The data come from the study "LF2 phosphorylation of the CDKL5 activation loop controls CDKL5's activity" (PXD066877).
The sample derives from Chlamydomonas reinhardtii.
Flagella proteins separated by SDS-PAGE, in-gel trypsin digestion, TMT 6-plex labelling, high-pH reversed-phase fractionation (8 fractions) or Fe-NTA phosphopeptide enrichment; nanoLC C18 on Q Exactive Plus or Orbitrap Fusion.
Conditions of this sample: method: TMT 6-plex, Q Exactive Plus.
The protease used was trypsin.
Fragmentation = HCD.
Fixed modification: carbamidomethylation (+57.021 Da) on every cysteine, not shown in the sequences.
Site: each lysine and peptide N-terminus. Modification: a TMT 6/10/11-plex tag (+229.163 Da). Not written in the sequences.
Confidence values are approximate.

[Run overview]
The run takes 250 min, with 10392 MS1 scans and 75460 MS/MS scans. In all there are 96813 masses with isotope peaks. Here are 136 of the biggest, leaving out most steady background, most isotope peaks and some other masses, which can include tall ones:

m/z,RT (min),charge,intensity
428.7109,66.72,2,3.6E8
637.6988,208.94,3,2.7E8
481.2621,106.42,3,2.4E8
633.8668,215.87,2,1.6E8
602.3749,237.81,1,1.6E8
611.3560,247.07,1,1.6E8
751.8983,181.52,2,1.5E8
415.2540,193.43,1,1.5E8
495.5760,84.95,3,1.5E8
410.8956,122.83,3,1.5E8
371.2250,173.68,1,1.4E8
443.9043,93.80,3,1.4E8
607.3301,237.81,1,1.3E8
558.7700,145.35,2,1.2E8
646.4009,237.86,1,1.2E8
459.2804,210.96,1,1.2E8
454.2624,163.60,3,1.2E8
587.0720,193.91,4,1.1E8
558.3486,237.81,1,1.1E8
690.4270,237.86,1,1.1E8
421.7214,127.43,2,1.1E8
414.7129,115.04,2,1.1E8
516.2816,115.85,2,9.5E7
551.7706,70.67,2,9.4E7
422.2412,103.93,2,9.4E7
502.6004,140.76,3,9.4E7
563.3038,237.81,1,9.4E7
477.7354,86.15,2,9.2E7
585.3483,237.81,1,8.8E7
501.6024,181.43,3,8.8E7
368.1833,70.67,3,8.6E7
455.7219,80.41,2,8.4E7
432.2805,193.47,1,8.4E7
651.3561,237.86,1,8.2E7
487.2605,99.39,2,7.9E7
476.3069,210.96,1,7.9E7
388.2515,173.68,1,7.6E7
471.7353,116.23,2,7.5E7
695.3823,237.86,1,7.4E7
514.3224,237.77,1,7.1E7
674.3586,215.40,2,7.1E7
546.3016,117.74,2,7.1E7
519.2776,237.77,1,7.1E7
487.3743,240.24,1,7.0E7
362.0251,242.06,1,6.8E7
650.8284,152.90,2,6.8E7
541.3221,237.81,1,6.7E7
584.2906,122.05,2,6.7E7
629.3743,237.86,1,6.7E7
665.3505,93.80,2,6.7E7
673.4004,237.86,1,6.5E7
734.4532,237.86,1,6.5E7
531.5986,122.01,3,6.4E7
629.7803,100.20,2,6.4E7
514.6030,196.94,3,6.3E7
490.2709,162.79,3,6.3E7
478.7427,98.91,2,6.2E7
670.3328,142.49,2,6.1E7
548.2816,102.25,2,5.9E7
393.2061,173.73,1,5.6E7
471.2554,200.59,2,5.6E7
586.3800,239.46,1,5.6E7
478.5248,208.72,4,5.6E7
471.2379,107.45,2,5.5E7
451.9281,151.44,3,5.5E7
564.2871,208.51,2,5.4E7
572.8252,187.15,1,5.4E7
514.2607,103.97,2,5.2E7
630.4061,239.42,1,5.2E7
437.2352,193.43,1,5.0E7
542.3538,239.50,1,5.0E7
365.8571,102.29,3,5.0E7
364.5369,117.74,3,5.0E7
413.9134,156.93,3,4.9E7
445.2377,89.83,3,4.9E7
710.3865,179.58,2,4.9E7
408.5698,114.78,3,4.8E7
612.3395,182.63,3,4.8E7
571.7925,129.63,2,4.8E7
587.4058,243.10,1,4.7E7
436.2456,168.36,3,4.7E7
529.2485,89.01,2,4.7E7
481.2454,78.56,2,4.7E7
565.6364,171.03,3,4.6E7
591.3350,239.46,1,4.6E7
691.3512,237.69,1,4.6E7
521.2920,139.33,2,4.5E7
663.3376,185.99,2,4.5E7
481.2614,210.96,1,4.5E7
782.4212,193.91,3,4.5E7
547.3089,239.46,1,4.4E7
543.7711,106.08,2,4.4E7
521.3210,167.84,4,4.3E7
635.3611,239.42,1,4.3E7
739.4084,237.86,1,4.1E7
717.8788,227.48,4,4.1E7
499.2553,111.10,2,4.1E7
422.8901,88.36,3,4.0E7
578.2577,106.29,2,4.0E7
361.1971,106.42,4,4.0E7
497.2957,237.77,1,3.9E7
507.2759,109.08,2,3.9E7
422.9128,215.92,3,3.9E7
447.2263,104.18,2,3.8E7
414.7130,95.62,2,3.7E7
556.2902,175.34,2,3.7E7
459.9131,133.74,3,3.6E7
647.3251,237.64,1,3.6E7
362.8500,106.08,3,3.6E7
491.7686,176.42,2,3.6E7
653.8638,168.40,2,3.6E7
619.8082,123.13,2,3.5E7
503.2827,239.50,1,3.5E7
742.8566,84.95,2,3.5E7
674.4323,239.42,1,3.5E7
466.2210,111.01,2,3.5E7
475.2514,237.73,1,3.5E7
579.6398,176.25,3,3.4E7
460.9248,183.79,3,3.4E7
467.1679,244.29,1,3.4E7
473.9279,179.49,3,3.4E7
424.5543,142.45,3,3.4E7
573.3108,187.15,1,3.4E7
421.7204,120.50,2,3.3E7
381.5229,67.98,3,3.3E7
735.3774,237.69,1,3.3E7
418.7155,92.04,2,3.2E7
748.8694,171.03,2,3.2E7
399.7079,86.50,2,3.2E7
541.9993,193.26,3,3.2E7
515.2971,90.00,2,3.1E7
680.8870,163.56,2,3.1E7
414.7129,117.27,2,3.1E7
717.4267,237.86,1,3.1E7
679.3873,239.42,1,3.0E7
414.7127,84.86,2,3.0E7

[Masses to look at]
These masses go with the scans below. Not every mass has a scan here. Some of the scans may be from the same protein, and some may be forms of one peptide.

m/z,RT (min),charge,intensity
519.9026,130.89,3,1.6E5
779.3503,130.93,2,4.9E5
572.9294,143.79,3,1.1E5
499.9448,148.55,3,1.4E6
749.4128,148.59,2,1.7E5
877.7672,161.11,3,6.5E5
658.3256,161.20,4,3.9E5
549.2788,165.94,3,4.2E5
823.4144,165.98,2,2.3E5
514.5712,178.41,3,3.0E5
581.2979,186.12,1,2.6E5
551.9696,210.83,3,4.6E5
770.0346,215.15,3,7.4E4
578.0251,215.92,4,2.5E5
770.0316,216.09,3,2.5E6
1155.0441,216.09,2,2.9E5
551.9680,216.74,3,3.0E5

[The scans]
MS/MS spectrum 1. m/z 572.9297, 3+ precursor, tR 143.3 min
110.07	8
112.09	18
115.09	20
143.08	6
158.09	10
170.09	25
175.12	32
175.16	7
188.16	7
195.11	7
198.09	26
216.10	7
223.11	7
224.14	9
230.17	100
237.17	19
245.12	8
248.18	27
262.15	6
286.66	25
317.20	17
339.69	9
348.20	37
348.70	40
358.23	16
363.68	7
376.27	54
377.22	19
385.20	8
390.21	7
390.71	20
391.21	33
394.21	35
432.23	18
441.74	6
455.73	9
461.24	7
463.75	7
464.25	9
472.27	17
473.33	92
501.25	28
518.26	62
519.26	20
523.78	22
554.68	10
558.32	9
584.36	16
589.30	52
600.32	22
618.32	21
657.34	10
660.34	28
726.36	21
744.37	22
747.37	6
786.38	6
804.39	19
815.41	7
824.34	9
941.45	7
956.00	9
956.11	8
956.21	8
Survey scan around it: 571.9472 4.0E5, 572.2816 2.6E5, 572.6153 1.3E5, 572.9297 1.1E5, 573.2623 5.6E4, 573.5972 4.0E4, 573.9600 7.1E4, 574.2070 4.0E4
Hits:
1. SDS[+79.9663]VGSAGSAAGAQSR - 0.55
2. SDSVGS[+79.9663]AGSAAGAQSR - 0.45
Too few site-determining ions to place the modification firmly.
Annotation for the first candidate: 175.12 y1, 262.15 y2, 390.21 y3, 461.24 y4, 518.26 y5, 589.30 y6, 660.34 y7, 747.37 y8, 804.39 y9, 317.20 b1, 432.23 b2, 158.09 y1-NH3, 245.12 y2-NH3, 786.38 y9-H2O, 501.25 b3-H3PO4, 600.32 b4-H3PO4, 657.34 b5-H3PO4, 744.37 b6-H3PO4, 824.34 b6-H2O, 815.41 b7-H3PO4, 198.09 internal GSA-H2O, 216.10 internal GSA, 112.09 imm R-NH3, 230.17 whole tag

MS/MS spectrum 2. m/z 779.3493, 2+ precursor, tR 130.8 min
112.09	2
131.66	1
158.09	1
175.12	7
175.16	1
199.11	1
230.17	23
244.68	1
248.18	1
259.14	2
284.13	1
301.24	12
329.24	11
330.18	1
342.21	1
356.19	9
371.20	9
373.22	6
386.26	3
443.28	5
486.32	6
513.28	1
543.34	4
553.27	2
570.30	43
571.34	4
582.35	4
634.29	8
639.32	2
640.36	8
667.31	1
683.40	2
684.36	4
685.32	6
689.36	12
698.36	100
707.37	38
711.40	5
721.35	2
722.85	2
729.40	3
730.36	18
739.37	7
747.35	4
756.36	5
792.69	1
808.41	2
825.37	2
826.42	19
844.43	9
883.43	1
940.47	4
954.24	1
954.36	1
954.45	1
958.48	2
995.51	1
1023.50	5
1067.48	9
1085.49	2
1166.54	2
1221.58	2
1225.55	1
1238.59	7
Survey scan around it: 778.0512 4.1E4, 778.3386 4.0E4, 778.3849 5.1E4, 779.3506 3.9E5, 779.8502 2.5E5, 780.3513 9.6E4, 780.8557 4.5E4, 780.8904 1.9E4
Hits:
1. VGGQS[+79.9663]ADGGM[+15.9949]PTR - 0.99
Annotation: 175.12 y1, 373.22 y3, 634.29 y6, 329.24 b1, 386.26 b2, 443.28 b3, 571.34 b4, 158.09 y1-NH3, 259.14 y2-NH3, 356.19 y3-NH3, 513.28 y5-CH4SO, 570.30 y6-CH4SO, 685.32 y7-CH4SO, 756.36 y8-CH4SO, 640.36 b5-H3PO4, 711.40 b6-H3PO4, 826.42 b7-H3PO4, 940.47 b9-H3PO4, 301.24 a1, 543.34 a4, 730.36 parent-H3PO4++, 747.35 parent-CH4SO++, 112.09 imm R-NH3, 230.17 whole tag

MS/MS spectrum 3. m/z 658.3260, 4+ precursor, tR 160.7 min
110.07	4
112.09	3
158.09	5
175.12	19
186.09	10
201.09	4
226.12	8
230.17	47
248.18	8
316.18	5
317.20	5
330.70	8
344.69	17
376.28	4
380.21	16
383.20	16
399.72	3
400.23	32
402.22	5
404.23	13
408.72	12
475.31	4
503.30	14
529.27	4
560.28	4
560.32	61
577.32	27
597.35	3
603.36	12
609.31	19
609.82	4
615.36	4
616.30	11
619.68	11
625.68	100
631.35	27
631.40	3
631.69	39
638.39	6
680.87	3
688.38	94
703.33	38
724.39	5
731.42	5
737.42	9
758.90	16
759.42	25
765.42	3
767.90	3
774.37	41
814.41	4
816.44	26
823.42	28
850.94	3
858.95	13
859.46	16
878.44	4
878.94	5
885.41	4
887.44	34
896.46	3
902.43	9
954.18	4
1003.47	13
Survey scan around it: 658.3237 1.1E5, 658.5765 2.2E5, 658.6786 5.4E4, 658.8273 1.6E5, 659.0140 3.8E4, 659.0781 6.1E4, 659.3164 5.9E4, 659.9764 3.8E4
Hits:
1. SSVGAGAGAES[+79.9663]SKTQASSEPQR - 0.85
2. SSVGAGAGAESS[+79.9663]KTQASSEPQR - 0.10
Too few site-determining ions to place the modification firmly.
Annotation for the first candidate: 175.12 y1, 400.23 y3, 529.27 y4, 616.30 y5, 703.33 y6, 774.37 y7, 902.43 y8, 1003.47 y9, 680.87 y10++, 724.39 y11++, 317.20 b1, 404.23 b2, 503.30 b3, 560.32 b4, 631.35 b5, 688.38 b6, 759.42 b7, 816.44 b8, 814.41 b13++, 158.09 y1-NH3, 383.20 y3-NH3, 885.41 y8-NH3, 758.90 y12-H3PO4++, 823.42 y13-H3PO4++, 887.44 y15-H3PO4++, 765.42 b13-H3PO4++, 475.31 a3, 603.36 a5, 731.42 a7, 186.09 internal GAG, 201.09 internal AE, 226.12 internal PQ, 112.09 imm R-NH3, 230.17 whole tag

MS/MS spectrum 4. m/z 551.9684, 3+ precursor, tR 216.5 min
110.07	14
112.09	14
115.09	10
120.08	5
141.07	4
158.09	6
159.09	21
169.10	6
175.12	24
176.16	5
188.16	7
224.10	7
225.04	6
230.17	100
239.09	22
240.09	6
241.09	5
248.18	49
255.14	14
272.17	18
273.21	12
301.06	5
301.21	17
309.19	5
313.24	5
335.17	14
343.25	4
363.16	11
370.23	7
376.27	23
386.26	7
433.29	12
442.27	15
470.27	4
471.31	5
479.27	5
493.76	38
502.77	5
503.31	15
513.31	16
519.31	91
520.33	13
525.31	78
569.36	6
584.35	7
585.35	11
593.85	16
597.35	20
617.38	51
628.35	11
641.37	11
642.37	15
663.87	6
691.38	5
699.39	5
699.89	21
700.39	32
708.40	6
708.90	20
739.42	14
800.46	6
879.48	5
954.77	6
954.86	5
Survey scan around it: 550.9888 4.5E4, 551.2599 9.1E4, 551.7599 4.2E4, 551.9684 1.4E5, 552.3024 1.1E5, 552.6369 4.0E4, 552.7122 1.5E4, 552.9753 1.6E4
Hits:
1. AS[+79.9663]AGVWRPSGK - 0.99
Annotation: 376.27 y1, 433.29 y2, 520.33 y3, 617.38 y4, 309.19 y4++, 593.85 y9++, 301.21 b1, 628.35 y10-H3PO4++, 370.23 b2-H3PO4, 597.35 b5-H3PO4, 470.27 b7-H3PO4++, 273.21 a1, 519.31 parent-H3PO4+++, 112.09 imm R-NH3, 159.09 imm W, 230.17 whole tag

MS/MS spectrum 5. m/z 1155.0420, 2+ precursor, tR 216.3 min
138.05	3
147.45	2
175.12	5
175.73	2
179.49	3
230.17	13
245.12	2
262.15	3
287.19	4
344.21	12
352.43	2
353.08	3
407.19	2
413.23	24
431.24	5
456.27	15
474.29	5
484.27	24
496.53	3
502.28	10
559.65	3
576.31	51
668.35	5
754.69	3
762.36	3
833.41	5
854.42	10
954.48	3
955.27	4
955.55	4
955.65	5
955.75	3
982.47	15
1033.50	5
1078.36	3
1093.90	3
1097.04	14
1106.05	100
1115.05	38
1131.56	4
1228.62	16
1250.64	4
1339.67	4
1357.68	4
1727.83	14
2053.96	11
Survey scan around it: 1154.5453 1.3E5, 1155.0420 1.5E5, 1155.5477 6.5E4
Hits:
1. GGSAPS[+79.9663]GEQPVAGAAADATAASR selected as M+1 - 0.95
Annotation: 175.12 y1, 262.15 y2, 576.31 y6, 762.36 y8, 833.41 y9, 1131.56 y13, 1228.62 y14, 287.19 b1, 344.21 b2, 431.24 b3, 502.28 b4, 245.12 y2-NH3, 413.23 b3-H2O, 484.27 b4-H2O, 668.35 b6-H3PO4, 854.42 b8-H3PO4, 982.47 b9-H3PO4, 474.29 a4, 230.17 whole tag

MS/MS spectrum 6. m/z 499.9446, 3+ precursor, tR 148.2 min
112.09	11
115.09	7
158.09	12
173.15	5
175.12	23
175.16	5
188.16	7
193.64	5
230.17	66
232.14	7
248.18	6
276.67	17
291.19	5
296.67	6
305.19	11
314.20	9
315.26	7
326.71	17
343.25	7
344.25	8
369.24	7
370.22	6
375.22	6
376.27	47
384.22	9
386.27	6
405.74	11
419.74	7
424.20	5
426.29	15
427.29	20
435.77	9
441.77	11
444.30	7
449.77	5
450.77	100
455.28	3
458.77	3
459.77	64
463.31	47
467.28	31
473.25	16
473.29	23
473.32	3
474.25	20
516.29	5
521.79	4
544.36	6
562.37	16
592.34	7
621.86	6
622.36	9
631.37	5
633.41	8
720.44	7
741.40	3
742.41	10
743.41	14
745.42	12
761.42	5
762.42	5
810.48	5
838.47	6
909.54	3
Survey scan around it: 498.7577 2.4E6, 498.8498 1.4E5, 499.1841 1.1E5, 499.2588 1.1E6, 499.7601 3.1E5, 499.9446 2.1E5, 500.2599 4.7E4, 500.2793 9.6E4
Hits:
1. RPS[+79.9663]GASAVSK - 0.99
Annotation: 376.27 y1, 463.31 y2, 562.37 y3, 633.41 y4, 720.44 y5, 386.27 b1, 193.64 b1++, 544.36 y3-H2O, 276.67 b3-H3PO4++, 305.19 b4-H3PO4++, 384.22 b6-H3PO4++, 424.20 b6-H2O++, 838.47 b7-H3PO4, 419.74 b7-H3PO4++, 467.28 parent-H3PO4+++, 112.09 imm R-NH3, 230.17 whole tag

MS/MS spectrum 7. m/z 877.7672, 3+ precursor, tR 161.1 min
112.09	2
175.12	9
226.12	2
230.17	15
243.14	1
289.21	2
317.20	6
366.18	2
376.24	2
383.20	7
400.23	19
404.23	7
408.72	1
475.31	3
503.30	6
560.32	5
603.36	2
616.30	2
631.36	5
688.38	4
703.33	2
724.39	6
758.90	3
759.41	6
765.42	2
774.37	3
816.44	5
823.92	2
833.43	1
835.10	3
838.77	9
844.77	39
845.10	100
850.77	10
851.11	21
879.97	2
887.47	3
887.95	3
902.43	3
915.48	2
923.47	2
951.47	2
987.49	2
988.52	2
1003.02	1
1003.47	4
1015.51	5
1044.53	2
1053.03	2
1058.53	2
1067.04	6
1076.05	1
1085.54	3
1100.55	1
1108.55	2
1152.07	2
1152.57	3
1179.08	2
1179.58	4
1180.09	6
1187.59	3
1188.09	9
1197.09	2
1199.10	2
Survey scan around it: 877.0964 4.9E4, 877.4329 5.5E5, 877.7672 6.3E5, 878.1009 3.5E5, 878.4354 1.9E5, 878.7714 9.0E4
Hits:
1. SSVGAGAGAES[+79.9663]SKTQASSEPQR selected as M+1 - 0.95
Annotation: 175.12 y1, 400.23 y3, 616.30 y5, 703.33 y6, 774.37 y7, 902.43 y8, 1003.47 y9, 724.39 y11++, 317.20 b1, 404.23 b2, 503.30 b3, 560.32 b4, 631.36 b5, 688.38 b6, 759.41 b7, 816.44 b8, 887.47 b9, 383.20 y3-NH3, 758.90 y12-H3PO4++, 951.47 y17-H3PO4++, 1015.51 y19-H3PO4++, 1108.55 y21-H3PO4++, 1085.54 b11-H3PO4, 765.42 b13-H3PO4++, 879.97 b15-H3PO4++, 915.48 b16-H3PO4++, 1067.04 b19-H3PO4++, 1179.58 b21-H3PO4++, 289.21 a1, 376.24 a2, 475.31 a3, 603.36 a5, 844.77 parent-H3PO4+++, 226.12 internal PQ, 112.09 imm R-NH3, 230.17 whole tag, 845.10 parent-H3PO4+++ 13C, 1180.09 b21-H3PO4++ 13C

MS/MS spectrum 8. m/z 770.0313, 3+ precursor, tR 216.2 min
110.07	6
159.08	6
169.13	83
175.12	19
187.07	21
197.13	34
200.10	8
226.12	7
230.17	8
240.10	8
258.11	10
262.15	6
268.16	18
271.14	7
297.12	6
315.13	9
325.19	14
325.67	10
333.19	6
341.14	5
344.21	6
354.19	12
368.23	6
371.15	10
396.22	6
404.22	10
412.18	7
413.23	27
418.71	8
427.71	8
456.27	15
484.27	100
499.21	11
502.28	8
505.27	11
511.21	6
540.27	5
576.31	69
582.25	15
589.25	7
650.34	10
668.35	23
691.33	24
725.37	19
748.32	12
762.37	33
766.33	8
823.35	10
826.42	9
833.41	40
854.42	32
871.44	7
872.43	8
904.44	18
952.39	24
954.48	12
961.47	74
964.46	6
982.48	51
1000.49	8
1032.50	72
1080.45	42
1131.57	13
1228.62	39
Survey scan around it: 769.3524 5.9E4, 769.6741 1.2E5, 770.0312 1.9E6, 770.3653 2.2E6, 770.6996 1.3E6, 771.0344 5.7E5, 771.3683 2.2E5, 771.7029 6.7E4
Hits:
1. GGS[+79.9663]APSGEQPVAGAAADATAASR - 0.99
Annotation: 175.12 y1, 262.15 y2, 333.19 y3, 404.22 y4, 505.27 y5, 576.31 y6, 691.33 y7, 762.37 y8, 833.41 y9, 904.44 y10, 961.47 y11, 1032.50 y12, 1131.57 y13, 1228.62 y14, 344.21 b2, 511.21 b3, 582.25 b4, 766.33 b6, 823.35 b7, 952.39 b8, 1080.45 b9, 413.23 b3-H3PO4, 484.27 b4-H3PO4, 668.35 b6-H3PO4, 748.32 b6-H2O, 725.37 b7-H3PO4, 854.42 b8-H3PO4, 982.48 b9-H3PO4, 159.08 internal AS, 169.13 internal PV-CO, 187.07 internal GE, 197.13 internal PV, 200.10 internal AGA, 226.12 internal QP, 240.10 internal EQ-H2O, 258.11 internal EQ, 268.16 internal PVA, 271.14 internal AGAA, 297.12 internal GEQ-H2O, 315.13 internal GEQ, 325.19 internal QPV, 371.15 internal PSGE, 396.22 internal QPVA, 412.18 internal GEQP, 499.21 internal PSGEQ, 230.17 whole tag

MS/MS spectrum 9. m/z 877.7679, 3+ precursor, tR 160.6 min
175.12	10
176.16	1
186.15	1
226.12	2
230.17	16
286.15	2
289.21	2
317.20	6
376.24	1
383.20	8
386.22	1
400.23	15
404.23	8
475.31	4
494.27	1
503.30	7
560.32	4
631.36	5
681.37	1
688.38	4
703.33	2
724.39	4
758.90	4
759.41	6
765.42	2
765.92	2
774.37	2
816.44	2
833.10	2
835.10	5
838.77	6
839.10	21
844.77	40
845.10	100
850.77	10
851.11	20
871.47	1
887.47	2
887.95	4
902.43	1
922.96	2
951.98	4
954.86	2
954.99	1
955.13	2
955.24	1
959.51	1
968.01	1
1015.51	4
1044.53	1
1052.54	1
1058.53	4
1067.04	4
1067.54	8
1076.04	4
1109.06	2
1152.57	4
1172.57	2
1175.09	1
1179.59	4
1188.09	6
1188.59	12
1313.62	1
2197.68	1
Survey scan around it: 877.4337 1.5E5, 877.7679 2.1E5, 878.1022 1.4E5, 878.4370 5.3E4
Hits:
1. SSVGAGAGAES[+79.9663]SKTQASSEPQR selected as M+1 - 0.90
2. SSVGAGAGAESS[+79.9663]KTQASSEPQR selected as M+1 - 0.05
Too few site-determining ions to place the modification firmly.
Annotation for the first candidate: 175.12 y1, 400.23 y3, 703.33 y6, 774.37 y7, 902.43 y8, 724.39 y11++, 317.20 b1, 404.23 b2, 503.30 b3, 560.32 b4, 631.36 b5, 688.38 b6, 759.41 b7, 816.44 b8, 887.47 b9, 286.15 y2-NH3, 383.20 y3-NH3, 758.90 y12-H3PO4++, 922.96 y16-H3PO4++, 1015.51 y19-H3PO4++, 386.22 b2-H2O, 1172.57 b12-H3PO4, 765.42 b13-H3PO4++, 1067.04 b19-H3PO4++, 1179.59 b21-H3PO4++, 289.21 a1, 376.24 a2, 475.31 a3, 844.77 parent-H3PO4+++, 230.17 whole tag, 765.92 b13-H3PO4++ 13C, 845.10 parent-H3PO4+++ 13C, 1067.54 b19-H3PO4++ 13C

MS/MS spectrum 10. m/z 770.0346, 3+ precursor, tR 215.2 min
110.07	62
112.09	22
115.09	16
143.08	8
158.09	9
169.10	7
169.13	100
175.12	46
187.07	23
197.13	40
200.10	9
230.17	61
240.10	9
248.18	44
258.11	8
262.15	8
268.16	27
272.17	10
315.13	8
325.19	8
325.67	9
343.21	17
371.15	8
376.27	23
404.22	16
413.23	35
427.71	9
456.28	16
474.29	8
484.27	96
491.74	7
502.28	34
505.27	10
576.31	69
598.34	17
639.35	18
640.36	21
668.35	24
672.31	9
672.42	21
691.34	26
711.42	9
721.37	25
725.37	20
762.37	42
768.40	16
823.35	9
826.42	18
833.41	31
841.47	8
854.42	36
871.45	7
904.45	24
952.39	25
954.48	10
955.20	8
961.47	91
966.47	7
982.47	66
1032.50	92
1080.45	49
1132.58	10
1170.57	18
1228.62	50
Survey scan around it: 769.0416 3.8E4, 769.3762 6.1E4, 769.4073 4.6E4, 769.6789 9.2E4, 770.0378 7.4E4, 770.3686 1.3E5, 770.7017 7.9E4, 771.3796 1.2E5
The same precursor as scan 8. Recurring here: that scan's y6, y7, y8, y9, y10, y11, y12 and y14.
Hits:
1. GGS[+79.9663]APSGEQPVAGAAADATAASR - 0.70
2. GGSAPS[+79.9663]GEQPVAGAAADATAASR - 0.30
Too few site-determining ions to place the modification firmly.
Annotation for the first candidate: 175.12 y1, 262.15 y2, 404.22 y4, 505.27 y5, 576.31 y6, 691.34 y7, 762.37 y8, 833.41 y9, 904.45 y10, 961.47 y11, 1032.50 y12, 1228.62 y14, 823.35 b7, 952.39 b8, 1080.45 b9, 158.09 y1-NH3, 413.23 b3-H3PO4, 484.27 b4-H3PO4, 668.35 b6-H3PO4, 725.37 b7-H3PO4, 854.42 b8-H3PO4, 982.47 b9-H3PO4, 115.09 internal AA-CO, 143.08 internal AA, 169.10 internal AP, 169.13 internal PV-CO, 187.07 internal GE, 197.13 internal PV, 200.10 internal AGA, 240.10 internal EQ-H2O, 258.11 internal EQ, 268.16 internal PVA, 315.13 internal GEQ, 325.19 internal QPV, 371.15 internal PSGE, 112.09 imm R-NH3, 230.17 whole tag

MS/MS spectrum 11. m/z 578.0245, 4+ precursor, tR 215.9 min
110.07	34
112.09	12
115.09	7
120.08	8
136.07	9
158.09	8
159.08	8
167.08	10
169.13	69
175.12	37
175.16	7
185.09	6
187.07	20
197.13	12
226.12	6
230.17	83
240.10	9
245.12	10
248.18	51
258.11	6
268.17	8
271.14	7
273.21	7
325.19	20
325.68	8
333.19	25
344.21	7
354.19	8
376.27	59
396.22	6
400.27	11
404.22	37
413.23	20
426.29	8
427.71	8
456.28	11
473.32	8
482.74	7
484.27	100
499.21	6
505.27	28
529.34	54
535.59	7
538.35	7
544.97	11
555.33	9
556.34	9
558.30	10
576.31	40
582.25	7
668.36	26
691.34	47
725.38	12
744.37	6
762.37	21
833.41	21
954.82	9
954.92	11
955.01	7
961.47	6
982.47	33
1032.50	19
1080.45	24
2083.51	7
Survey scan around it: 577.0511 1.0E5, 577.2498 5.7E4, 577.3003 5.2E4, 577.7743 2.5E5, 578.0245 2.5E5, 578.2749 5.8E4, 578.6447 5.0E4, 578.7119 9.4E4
Hits:
1. GGS[+79.9663]APSGEQPVAGAAADATAASR selected as M+1 - 0.99
Annotation: 175.12 y1, 333.19 y3, 404.22 y4, 505.27 y5, 576.31 y6, 691.34 y7, 762.37 y8, 833.41 y9, 961.47 y11, 1032.50 y12, 344.21 b2, 582.25 b4, 1080.45 b9, 158.09 y1-NH3, 245.12 y2-NH3, 558.30 y6-H2O, 744.37 y8-H2O, 413.23 b3-H3PO4, 484.27 b4-H3PO4, 668.36 b6-H3PO4, 725.38 b7-H3PO4, 982.47 b9-H3PO4, 159.08 internal AS, 167.08 internal PS-H2O, 169.13 internal PV-CO, 185.09 internal PS, 187.07 internal GE, 197.13 internal PV, 226.12 internal QP, 240.10 internal EQ-H2O, 258.11 internal EQ, 268.17 internal PVA, 271.14 internal AGAA, 325.19 internal QPV, 396.22 internal QPVA, 499.21 internal PSGEQ, 112.09 imm R-NH3, 230.17 whole tag

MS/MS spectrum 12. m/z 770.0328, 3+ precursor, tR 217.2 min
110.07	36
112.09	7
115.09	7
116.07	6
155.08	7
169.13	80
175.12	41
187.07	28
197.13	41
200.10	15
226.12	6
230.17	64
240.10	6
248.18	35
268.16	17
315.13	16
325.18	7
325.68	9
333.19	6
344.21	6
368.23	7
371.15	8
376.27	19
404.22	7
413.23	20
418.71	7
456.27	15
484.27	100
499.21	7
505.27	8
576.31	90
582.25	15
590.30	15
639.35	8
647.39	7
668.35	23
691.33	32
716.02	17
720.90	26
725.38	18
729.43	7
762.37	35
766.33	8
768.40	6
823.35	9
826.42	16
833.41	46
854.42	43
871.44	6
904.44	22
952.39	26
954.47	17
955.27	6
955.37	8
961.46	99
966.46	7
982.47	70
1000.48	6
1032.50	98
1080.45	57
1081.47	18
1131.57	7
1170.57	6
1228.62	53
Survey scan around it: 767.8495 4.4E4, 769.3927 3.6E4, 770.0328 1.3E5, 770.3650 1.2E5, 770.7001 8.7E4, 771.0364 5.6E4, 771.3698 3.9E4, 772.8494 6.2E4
The same precursor as scan 8. The peaks in common include scan 8's y7, y8, y9, y10, y11, y12, y13 and y14.
Hits:
1. GGS[+79.9663]APSGEQPVAGAAADATAASR - 0.99
Annotation: 175.12 y1, 333.19 y3, 404.22 y4, 505.27 y5, 576.31 y6, 691.33 y7, 762.37 y8, 833.41 y9, 904.44 y10, 961.46 y11, 1032.50 y12, 1131.57 y13, 1228.62 y14, 344.21 b2, 582.25 b4, 766.33 b6, 823.35 b7, 952.39 b8, 1080.45 b9, 413.23 b3-H3PO4, 484.27 b4-H3PO4, 668.35 b6-H3PO4, 725.38 b7-H3PO4, 854.42 b8-H3PO4, 982.47 b9-H3PO4, 169.13 internal PV-CO, 187.07 internal GE, 197.13 internal PV, 200.10 internal AGA, 226.12 internal QP, 268.16 internal PVA, 315.13 internal GEQ, 325.18 internal QPV, 371.15 internal PSGE, 499.21 internal PSGEQ, 112.09 imm R-NH3, 230.17 whole tag

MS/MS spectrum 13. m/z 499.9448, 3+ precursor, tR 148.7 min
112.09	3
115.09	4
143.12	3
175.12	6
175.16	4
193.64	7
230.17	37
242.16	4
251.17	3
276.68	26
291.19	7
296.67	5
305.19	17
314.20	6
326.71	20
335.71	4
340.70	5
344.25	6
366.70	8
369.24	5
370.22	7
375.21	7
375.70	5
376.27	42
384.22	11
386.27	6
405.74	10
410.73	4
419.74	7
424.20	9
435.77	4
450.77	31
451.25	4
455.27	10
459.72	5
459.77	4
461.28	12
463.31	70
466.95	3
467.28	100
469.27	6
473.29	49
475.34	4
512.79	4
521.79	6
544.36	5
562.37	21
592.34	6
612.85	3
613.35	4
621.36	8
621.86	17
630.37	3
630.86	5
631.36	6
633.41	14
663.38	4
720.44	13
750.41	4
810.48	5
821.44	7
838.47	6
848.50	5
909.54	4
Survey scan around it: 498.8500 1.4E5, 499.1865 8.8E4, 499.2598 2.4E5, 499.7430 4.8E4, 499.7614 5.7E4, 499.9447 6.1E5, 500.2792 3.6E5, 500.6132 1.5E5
The same precursor as scan 6. The peaks in common include scan 6's b1, b1++, y1, y2, y3, y4 and y5.
Hits:
1. RPS[+79.9663]GASAVSK - 0.95
Annotation: 376.27 y1, 463.31 y2, 562.37 y3, 633.41 y4, 720.44 y5, 848.50 y7, 386.27 b1, 193.64 b1++, 242.16 b2++, 544.36 y3-H2O, 276.68 b3-H3PO4++, 305.19 b4-H3PO4++, 340.70 b5-H3PO4++, 384.22 b6-H3PO4++, 424.20 b6-H2O++, 838.47 b7-H3PO4, 419.74 b7-H3PO4++, 459.72 b7-H2O++, 469.27 b8-H3PO4++, 512.79 b9-H3PO4++, 467.28 parent-H3PO4+++, 112.09 imm R-NH3, 230.17 whole tag

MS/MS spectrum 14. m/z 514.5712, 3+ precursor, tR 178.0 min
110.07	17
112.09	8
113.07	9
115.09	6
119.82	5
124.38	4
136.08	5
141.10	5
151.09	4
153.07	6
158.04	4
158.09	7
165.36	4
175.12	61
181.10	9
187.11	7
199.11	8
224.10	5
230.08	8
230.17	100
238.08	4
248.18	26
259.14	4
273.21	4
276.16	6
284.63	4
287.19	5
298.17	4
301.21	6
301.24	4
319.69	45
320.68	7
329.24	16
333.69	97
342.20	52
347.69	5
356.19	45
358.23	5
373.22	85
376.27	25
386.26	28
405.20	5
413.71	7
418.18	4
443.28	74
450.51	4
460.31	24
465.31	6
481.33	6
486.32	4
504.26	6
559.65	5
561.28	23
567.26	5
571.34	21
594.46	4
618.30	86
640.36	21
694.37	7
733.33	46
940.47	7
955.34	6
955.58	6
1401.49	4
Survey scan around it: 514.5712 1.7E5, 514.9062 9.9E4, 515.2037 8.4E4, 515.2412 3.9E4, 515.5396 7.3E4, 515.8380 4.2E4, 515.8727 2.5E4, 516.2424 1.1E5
Against scan 2, the neutral mass is about 15.99 Da lighter. The peaks in common include scan 2's b1, b2, b3, b4, y1 and y3. Moved by the same mass: that scan's y6 to 618.30.
Hits:
1. VGGQS[+79.9663]ADGGMPTR - 0.99
Annotation: 175.12 y1, 276.16 y2, 373.22 y3, 187.11 y3++, 504.26 y4, 561.28 y5, 618.30 y6, 733.33 y7, 329.24 b1, 386.26 b2, 443.28 b3, 571.34 b4, 158.09 y1-NH3, 259.14 y2-NH3, 356.19 y3-NH3, 640.36 b5-H3PO4, 940.47 b9-H3PO4, 301.24 a1, 181.10 internal PT-H2O, 199.11 internal PT, 230.08 internal DGG, 112.09 imm R-NH3, 230.17 whole tag

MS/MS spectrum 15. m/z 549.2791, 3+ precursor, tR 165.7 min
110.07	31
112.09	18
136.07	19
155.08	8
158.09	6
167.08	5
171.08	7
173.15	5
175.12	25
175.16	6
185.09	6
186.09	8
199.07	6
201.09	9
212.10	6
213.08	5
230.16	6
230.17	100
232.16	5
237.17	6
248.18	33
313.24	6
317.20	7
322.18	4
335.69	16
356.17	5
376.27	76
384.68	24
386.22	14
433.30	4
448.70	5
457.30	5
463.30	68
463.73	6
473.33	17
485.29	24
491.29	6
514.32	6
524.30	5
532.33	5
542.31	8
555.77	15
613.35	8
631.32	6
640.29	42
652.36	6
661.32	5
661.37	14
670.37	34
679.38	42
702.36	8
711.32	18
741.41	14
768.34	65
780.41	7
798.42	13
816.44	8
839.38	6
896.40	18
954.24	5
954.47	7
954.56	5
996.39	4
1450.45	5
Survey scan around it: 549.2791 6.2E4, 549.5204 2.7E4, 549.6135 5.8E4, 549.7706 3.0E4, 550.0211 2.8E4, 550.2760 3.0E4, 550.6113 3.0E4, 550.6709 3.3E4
Hits:
1. SS[+79.9663]VGAGAGAESSK - 0.95
Annotation: 376.27 y1, 463.30 y2, 232.16 y2++, 679.38 y4, 317.20 b1, 640.29 b4, 711.32 b5, 768.34 b6, 839.38 b7, 896.40 b8, 532.33 y3-H2O, 661.37 y4-H2O, 386.22 b2-H3PO4, 485.29 b3-H3PO4, 542.31 b4-H3PO4, 613.35 b5-H3PO4, 670.37 b6-H3PO4, 741.41 b7-H3PO4, 798.42 b8-H3PO4, 186.09 internal GAG, 201.09 internal AE, 230.17 whole tag

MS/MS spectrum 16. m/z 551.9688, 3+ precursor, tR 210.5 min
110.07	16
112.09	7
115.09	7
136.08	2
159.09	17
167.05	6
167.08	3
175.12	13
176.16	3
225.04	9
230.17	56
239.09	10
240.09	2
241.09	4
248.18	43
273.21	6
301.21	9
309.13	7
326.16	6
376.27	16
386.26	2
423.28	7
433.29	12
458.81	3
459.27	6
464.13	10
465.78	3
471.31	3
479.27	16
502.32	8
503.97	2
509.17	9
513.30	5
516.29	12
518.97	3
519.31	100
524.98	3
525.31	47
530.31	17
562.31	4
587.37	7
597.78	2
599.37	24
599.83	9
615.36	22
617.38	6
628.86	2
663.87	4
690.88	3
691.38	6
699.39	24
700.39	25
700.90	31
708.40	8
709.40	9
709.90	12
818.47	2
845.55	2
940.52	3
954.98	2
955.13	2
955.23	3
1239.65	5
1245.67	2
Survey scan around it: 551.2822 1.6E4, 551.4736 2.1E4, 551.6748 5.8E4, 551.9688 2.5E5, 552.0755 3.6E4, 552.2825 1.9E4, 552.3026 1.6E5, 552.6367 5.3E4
Same precursor as scan 4, but 6 min earlier. A modification may sit on another residue here, which would move the fragments between the two sites. Shared peaks include scan 4's b1, y1 and y2.
Hits:
1. ASAGVWRPS[+79.9663]GK - 0.99
Annotation: 376.27 y1, 433.29 y2, 301.21 b1, 459.27 b3, 516.29 b4, 615.36 b5, 479.27 b7++, 502.32 y3-H3PO4, 599.37 y4-H3PO4, 940.52 b7-NH3, 562.31 b9-H3PO4++, 273.21 a1, 587.37 a5, 519.31 parent-H3PO4+++, 112.09 imm R-NH3, 159.09 imm W, 230.17 whole tag

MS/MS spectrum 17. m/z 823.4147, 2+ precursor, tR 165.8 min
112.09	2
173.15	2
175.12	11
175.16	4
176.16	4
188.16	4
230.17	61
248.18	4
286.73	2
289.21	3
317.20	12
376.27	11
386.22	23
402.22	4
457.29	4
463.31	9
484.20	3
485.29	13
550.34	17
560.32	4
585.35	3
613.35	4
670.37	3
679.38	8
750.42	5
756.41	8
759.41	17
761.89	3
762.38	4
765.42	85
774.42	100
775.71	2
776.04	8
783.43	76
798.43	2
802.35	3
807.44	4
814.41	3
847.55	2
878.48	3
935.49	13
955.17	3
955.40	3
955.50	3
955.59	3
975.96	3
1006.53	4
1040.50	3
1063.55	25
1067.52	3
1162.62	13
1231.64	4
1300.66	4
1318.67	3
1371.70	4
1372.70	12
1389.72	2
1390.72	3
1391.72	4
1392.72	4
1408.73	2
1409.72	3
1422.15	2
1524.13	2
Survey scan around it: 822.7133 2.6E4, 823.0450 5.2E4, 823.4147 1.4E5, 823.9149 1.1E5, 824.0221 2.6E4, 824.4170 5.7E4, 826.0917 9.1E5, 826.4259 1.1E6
The same neutral mass as scan 15, in a different charge state and at about the same time. The peaks in common include that scan's b1, y1, y2 and y4.
Hits:
1. SS[+79.9663]VGAGAGAESSK - 0.98
Annotation: 376.27 y1, 463.31 y2, 550.34 y3, 679.38 y4, 750.42 y5, 807.44 y6, 878.48 y7, 935.49 y8, 1006.53 y9, 1063.55 y10, 1162.62 y11, 317.20 b1, 484.20 b2, 1231.64 y12-H3PO4, 386.22 b2-H3PO4, 485.29 b3-H3PO4, 613.35 b5-H3PO4, 670.37 b6-H3PO4, 798.43 b8-H3PO4, 289.21 a1, 774.42 parent-H3PO4++, 814.41 parent-H2O++, 230.17 whole tag

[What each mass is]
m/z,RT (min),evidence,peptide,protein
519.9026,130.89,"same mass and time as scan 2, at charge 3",VGGQS[+79.9663]ADGGM[+15.9949]PTR,Uncharacterized protein (A0A2K3DTQ6)
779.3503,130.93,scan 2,VGGQS[+79.9663]ADGGM[+15.9949]PTR,Uncharacterized protein (A0A2K3DTQ6)
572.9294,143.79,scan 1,SDS[+79.9663]VGSAGSAAGAQSR (site uncertain),Uncharacterized protein (A0A2K3DTQ6)
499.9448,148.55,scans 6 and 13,RPS[+79.9663]GASAVSK,Uncharacterized protein (A0A2K3DTQ6)
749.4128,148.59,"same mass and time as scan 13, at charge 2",RPS[+79.9663]GASAVSK,Uncharacterized protein (A0A2K3DTQ6)
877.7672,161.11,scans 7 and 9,SSVGAGAGAES[+79.9663]SKTQASSEPQR selected as M+1,Uncharacterized protein (A0A2K3DTQ6)
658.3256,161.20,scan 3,SSVGAGAGAES[+79.9663]SKTQASSEPQR (site uncertain),Uncharacterized protein (A0A2K3DTQ6)
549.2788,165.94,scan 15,SS[+79.9663]VGAGAGAESSK,Uncharacterized protein (A0A2K3DTQ6)
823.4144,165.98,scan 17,SS[+79.9663]VGAGAGAESSK,Uncharacterized protein (A0A2K3DTQ6)
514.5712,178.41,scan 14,VGGQS[+79.9663]ADGGMPTR,Uncharacterized protein (A0A2K3DTQ6)
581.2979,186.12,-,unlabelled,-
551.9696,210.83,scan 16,ASAGVWRPS[+79.9663]GK,Uncharacterized protein (A0A2K3DTQ6)
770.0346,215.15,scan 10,GGS[+79.9663]APSGEQPVAGAAADATAASR (site uncertain),Uncharacterized protein (A0A2K3DTQ6)
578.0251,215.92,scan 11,GGS[+79.9663]APSGEQPVAGAAADATAASR selected as M+1,Uncharacterized protein (A0A2K3DTQ6)
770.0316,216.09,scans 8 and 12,GGS[+79.9663]APSGEQPVAGAAADATAASR,Uncharacterized protein (A0A2K3DTQ6)
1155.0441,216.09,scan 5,GGSAPS[+79.9663]GEQPVAGAAADATAASR selected as M+1,Uncharacterized protein (A0A2K3DTQ6)
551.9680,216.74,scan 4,AS[+79.9663]AGVWRPSGK,Uncharacterized protein (A0A2K3DTQ6)

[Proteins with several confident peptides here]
- Scans 1, 2, 3, 4, 5, 6, 7, 8, 9, 10, 11, 12, 13, 14, 15, 16 and 17: 7 peptides of Uncharacterized protein (CHLRE_04g216000v5, A0A2K3DTQ6). These scans cover residues 422-434, 442-452, 703-747 and 791-816 of its 897 residues.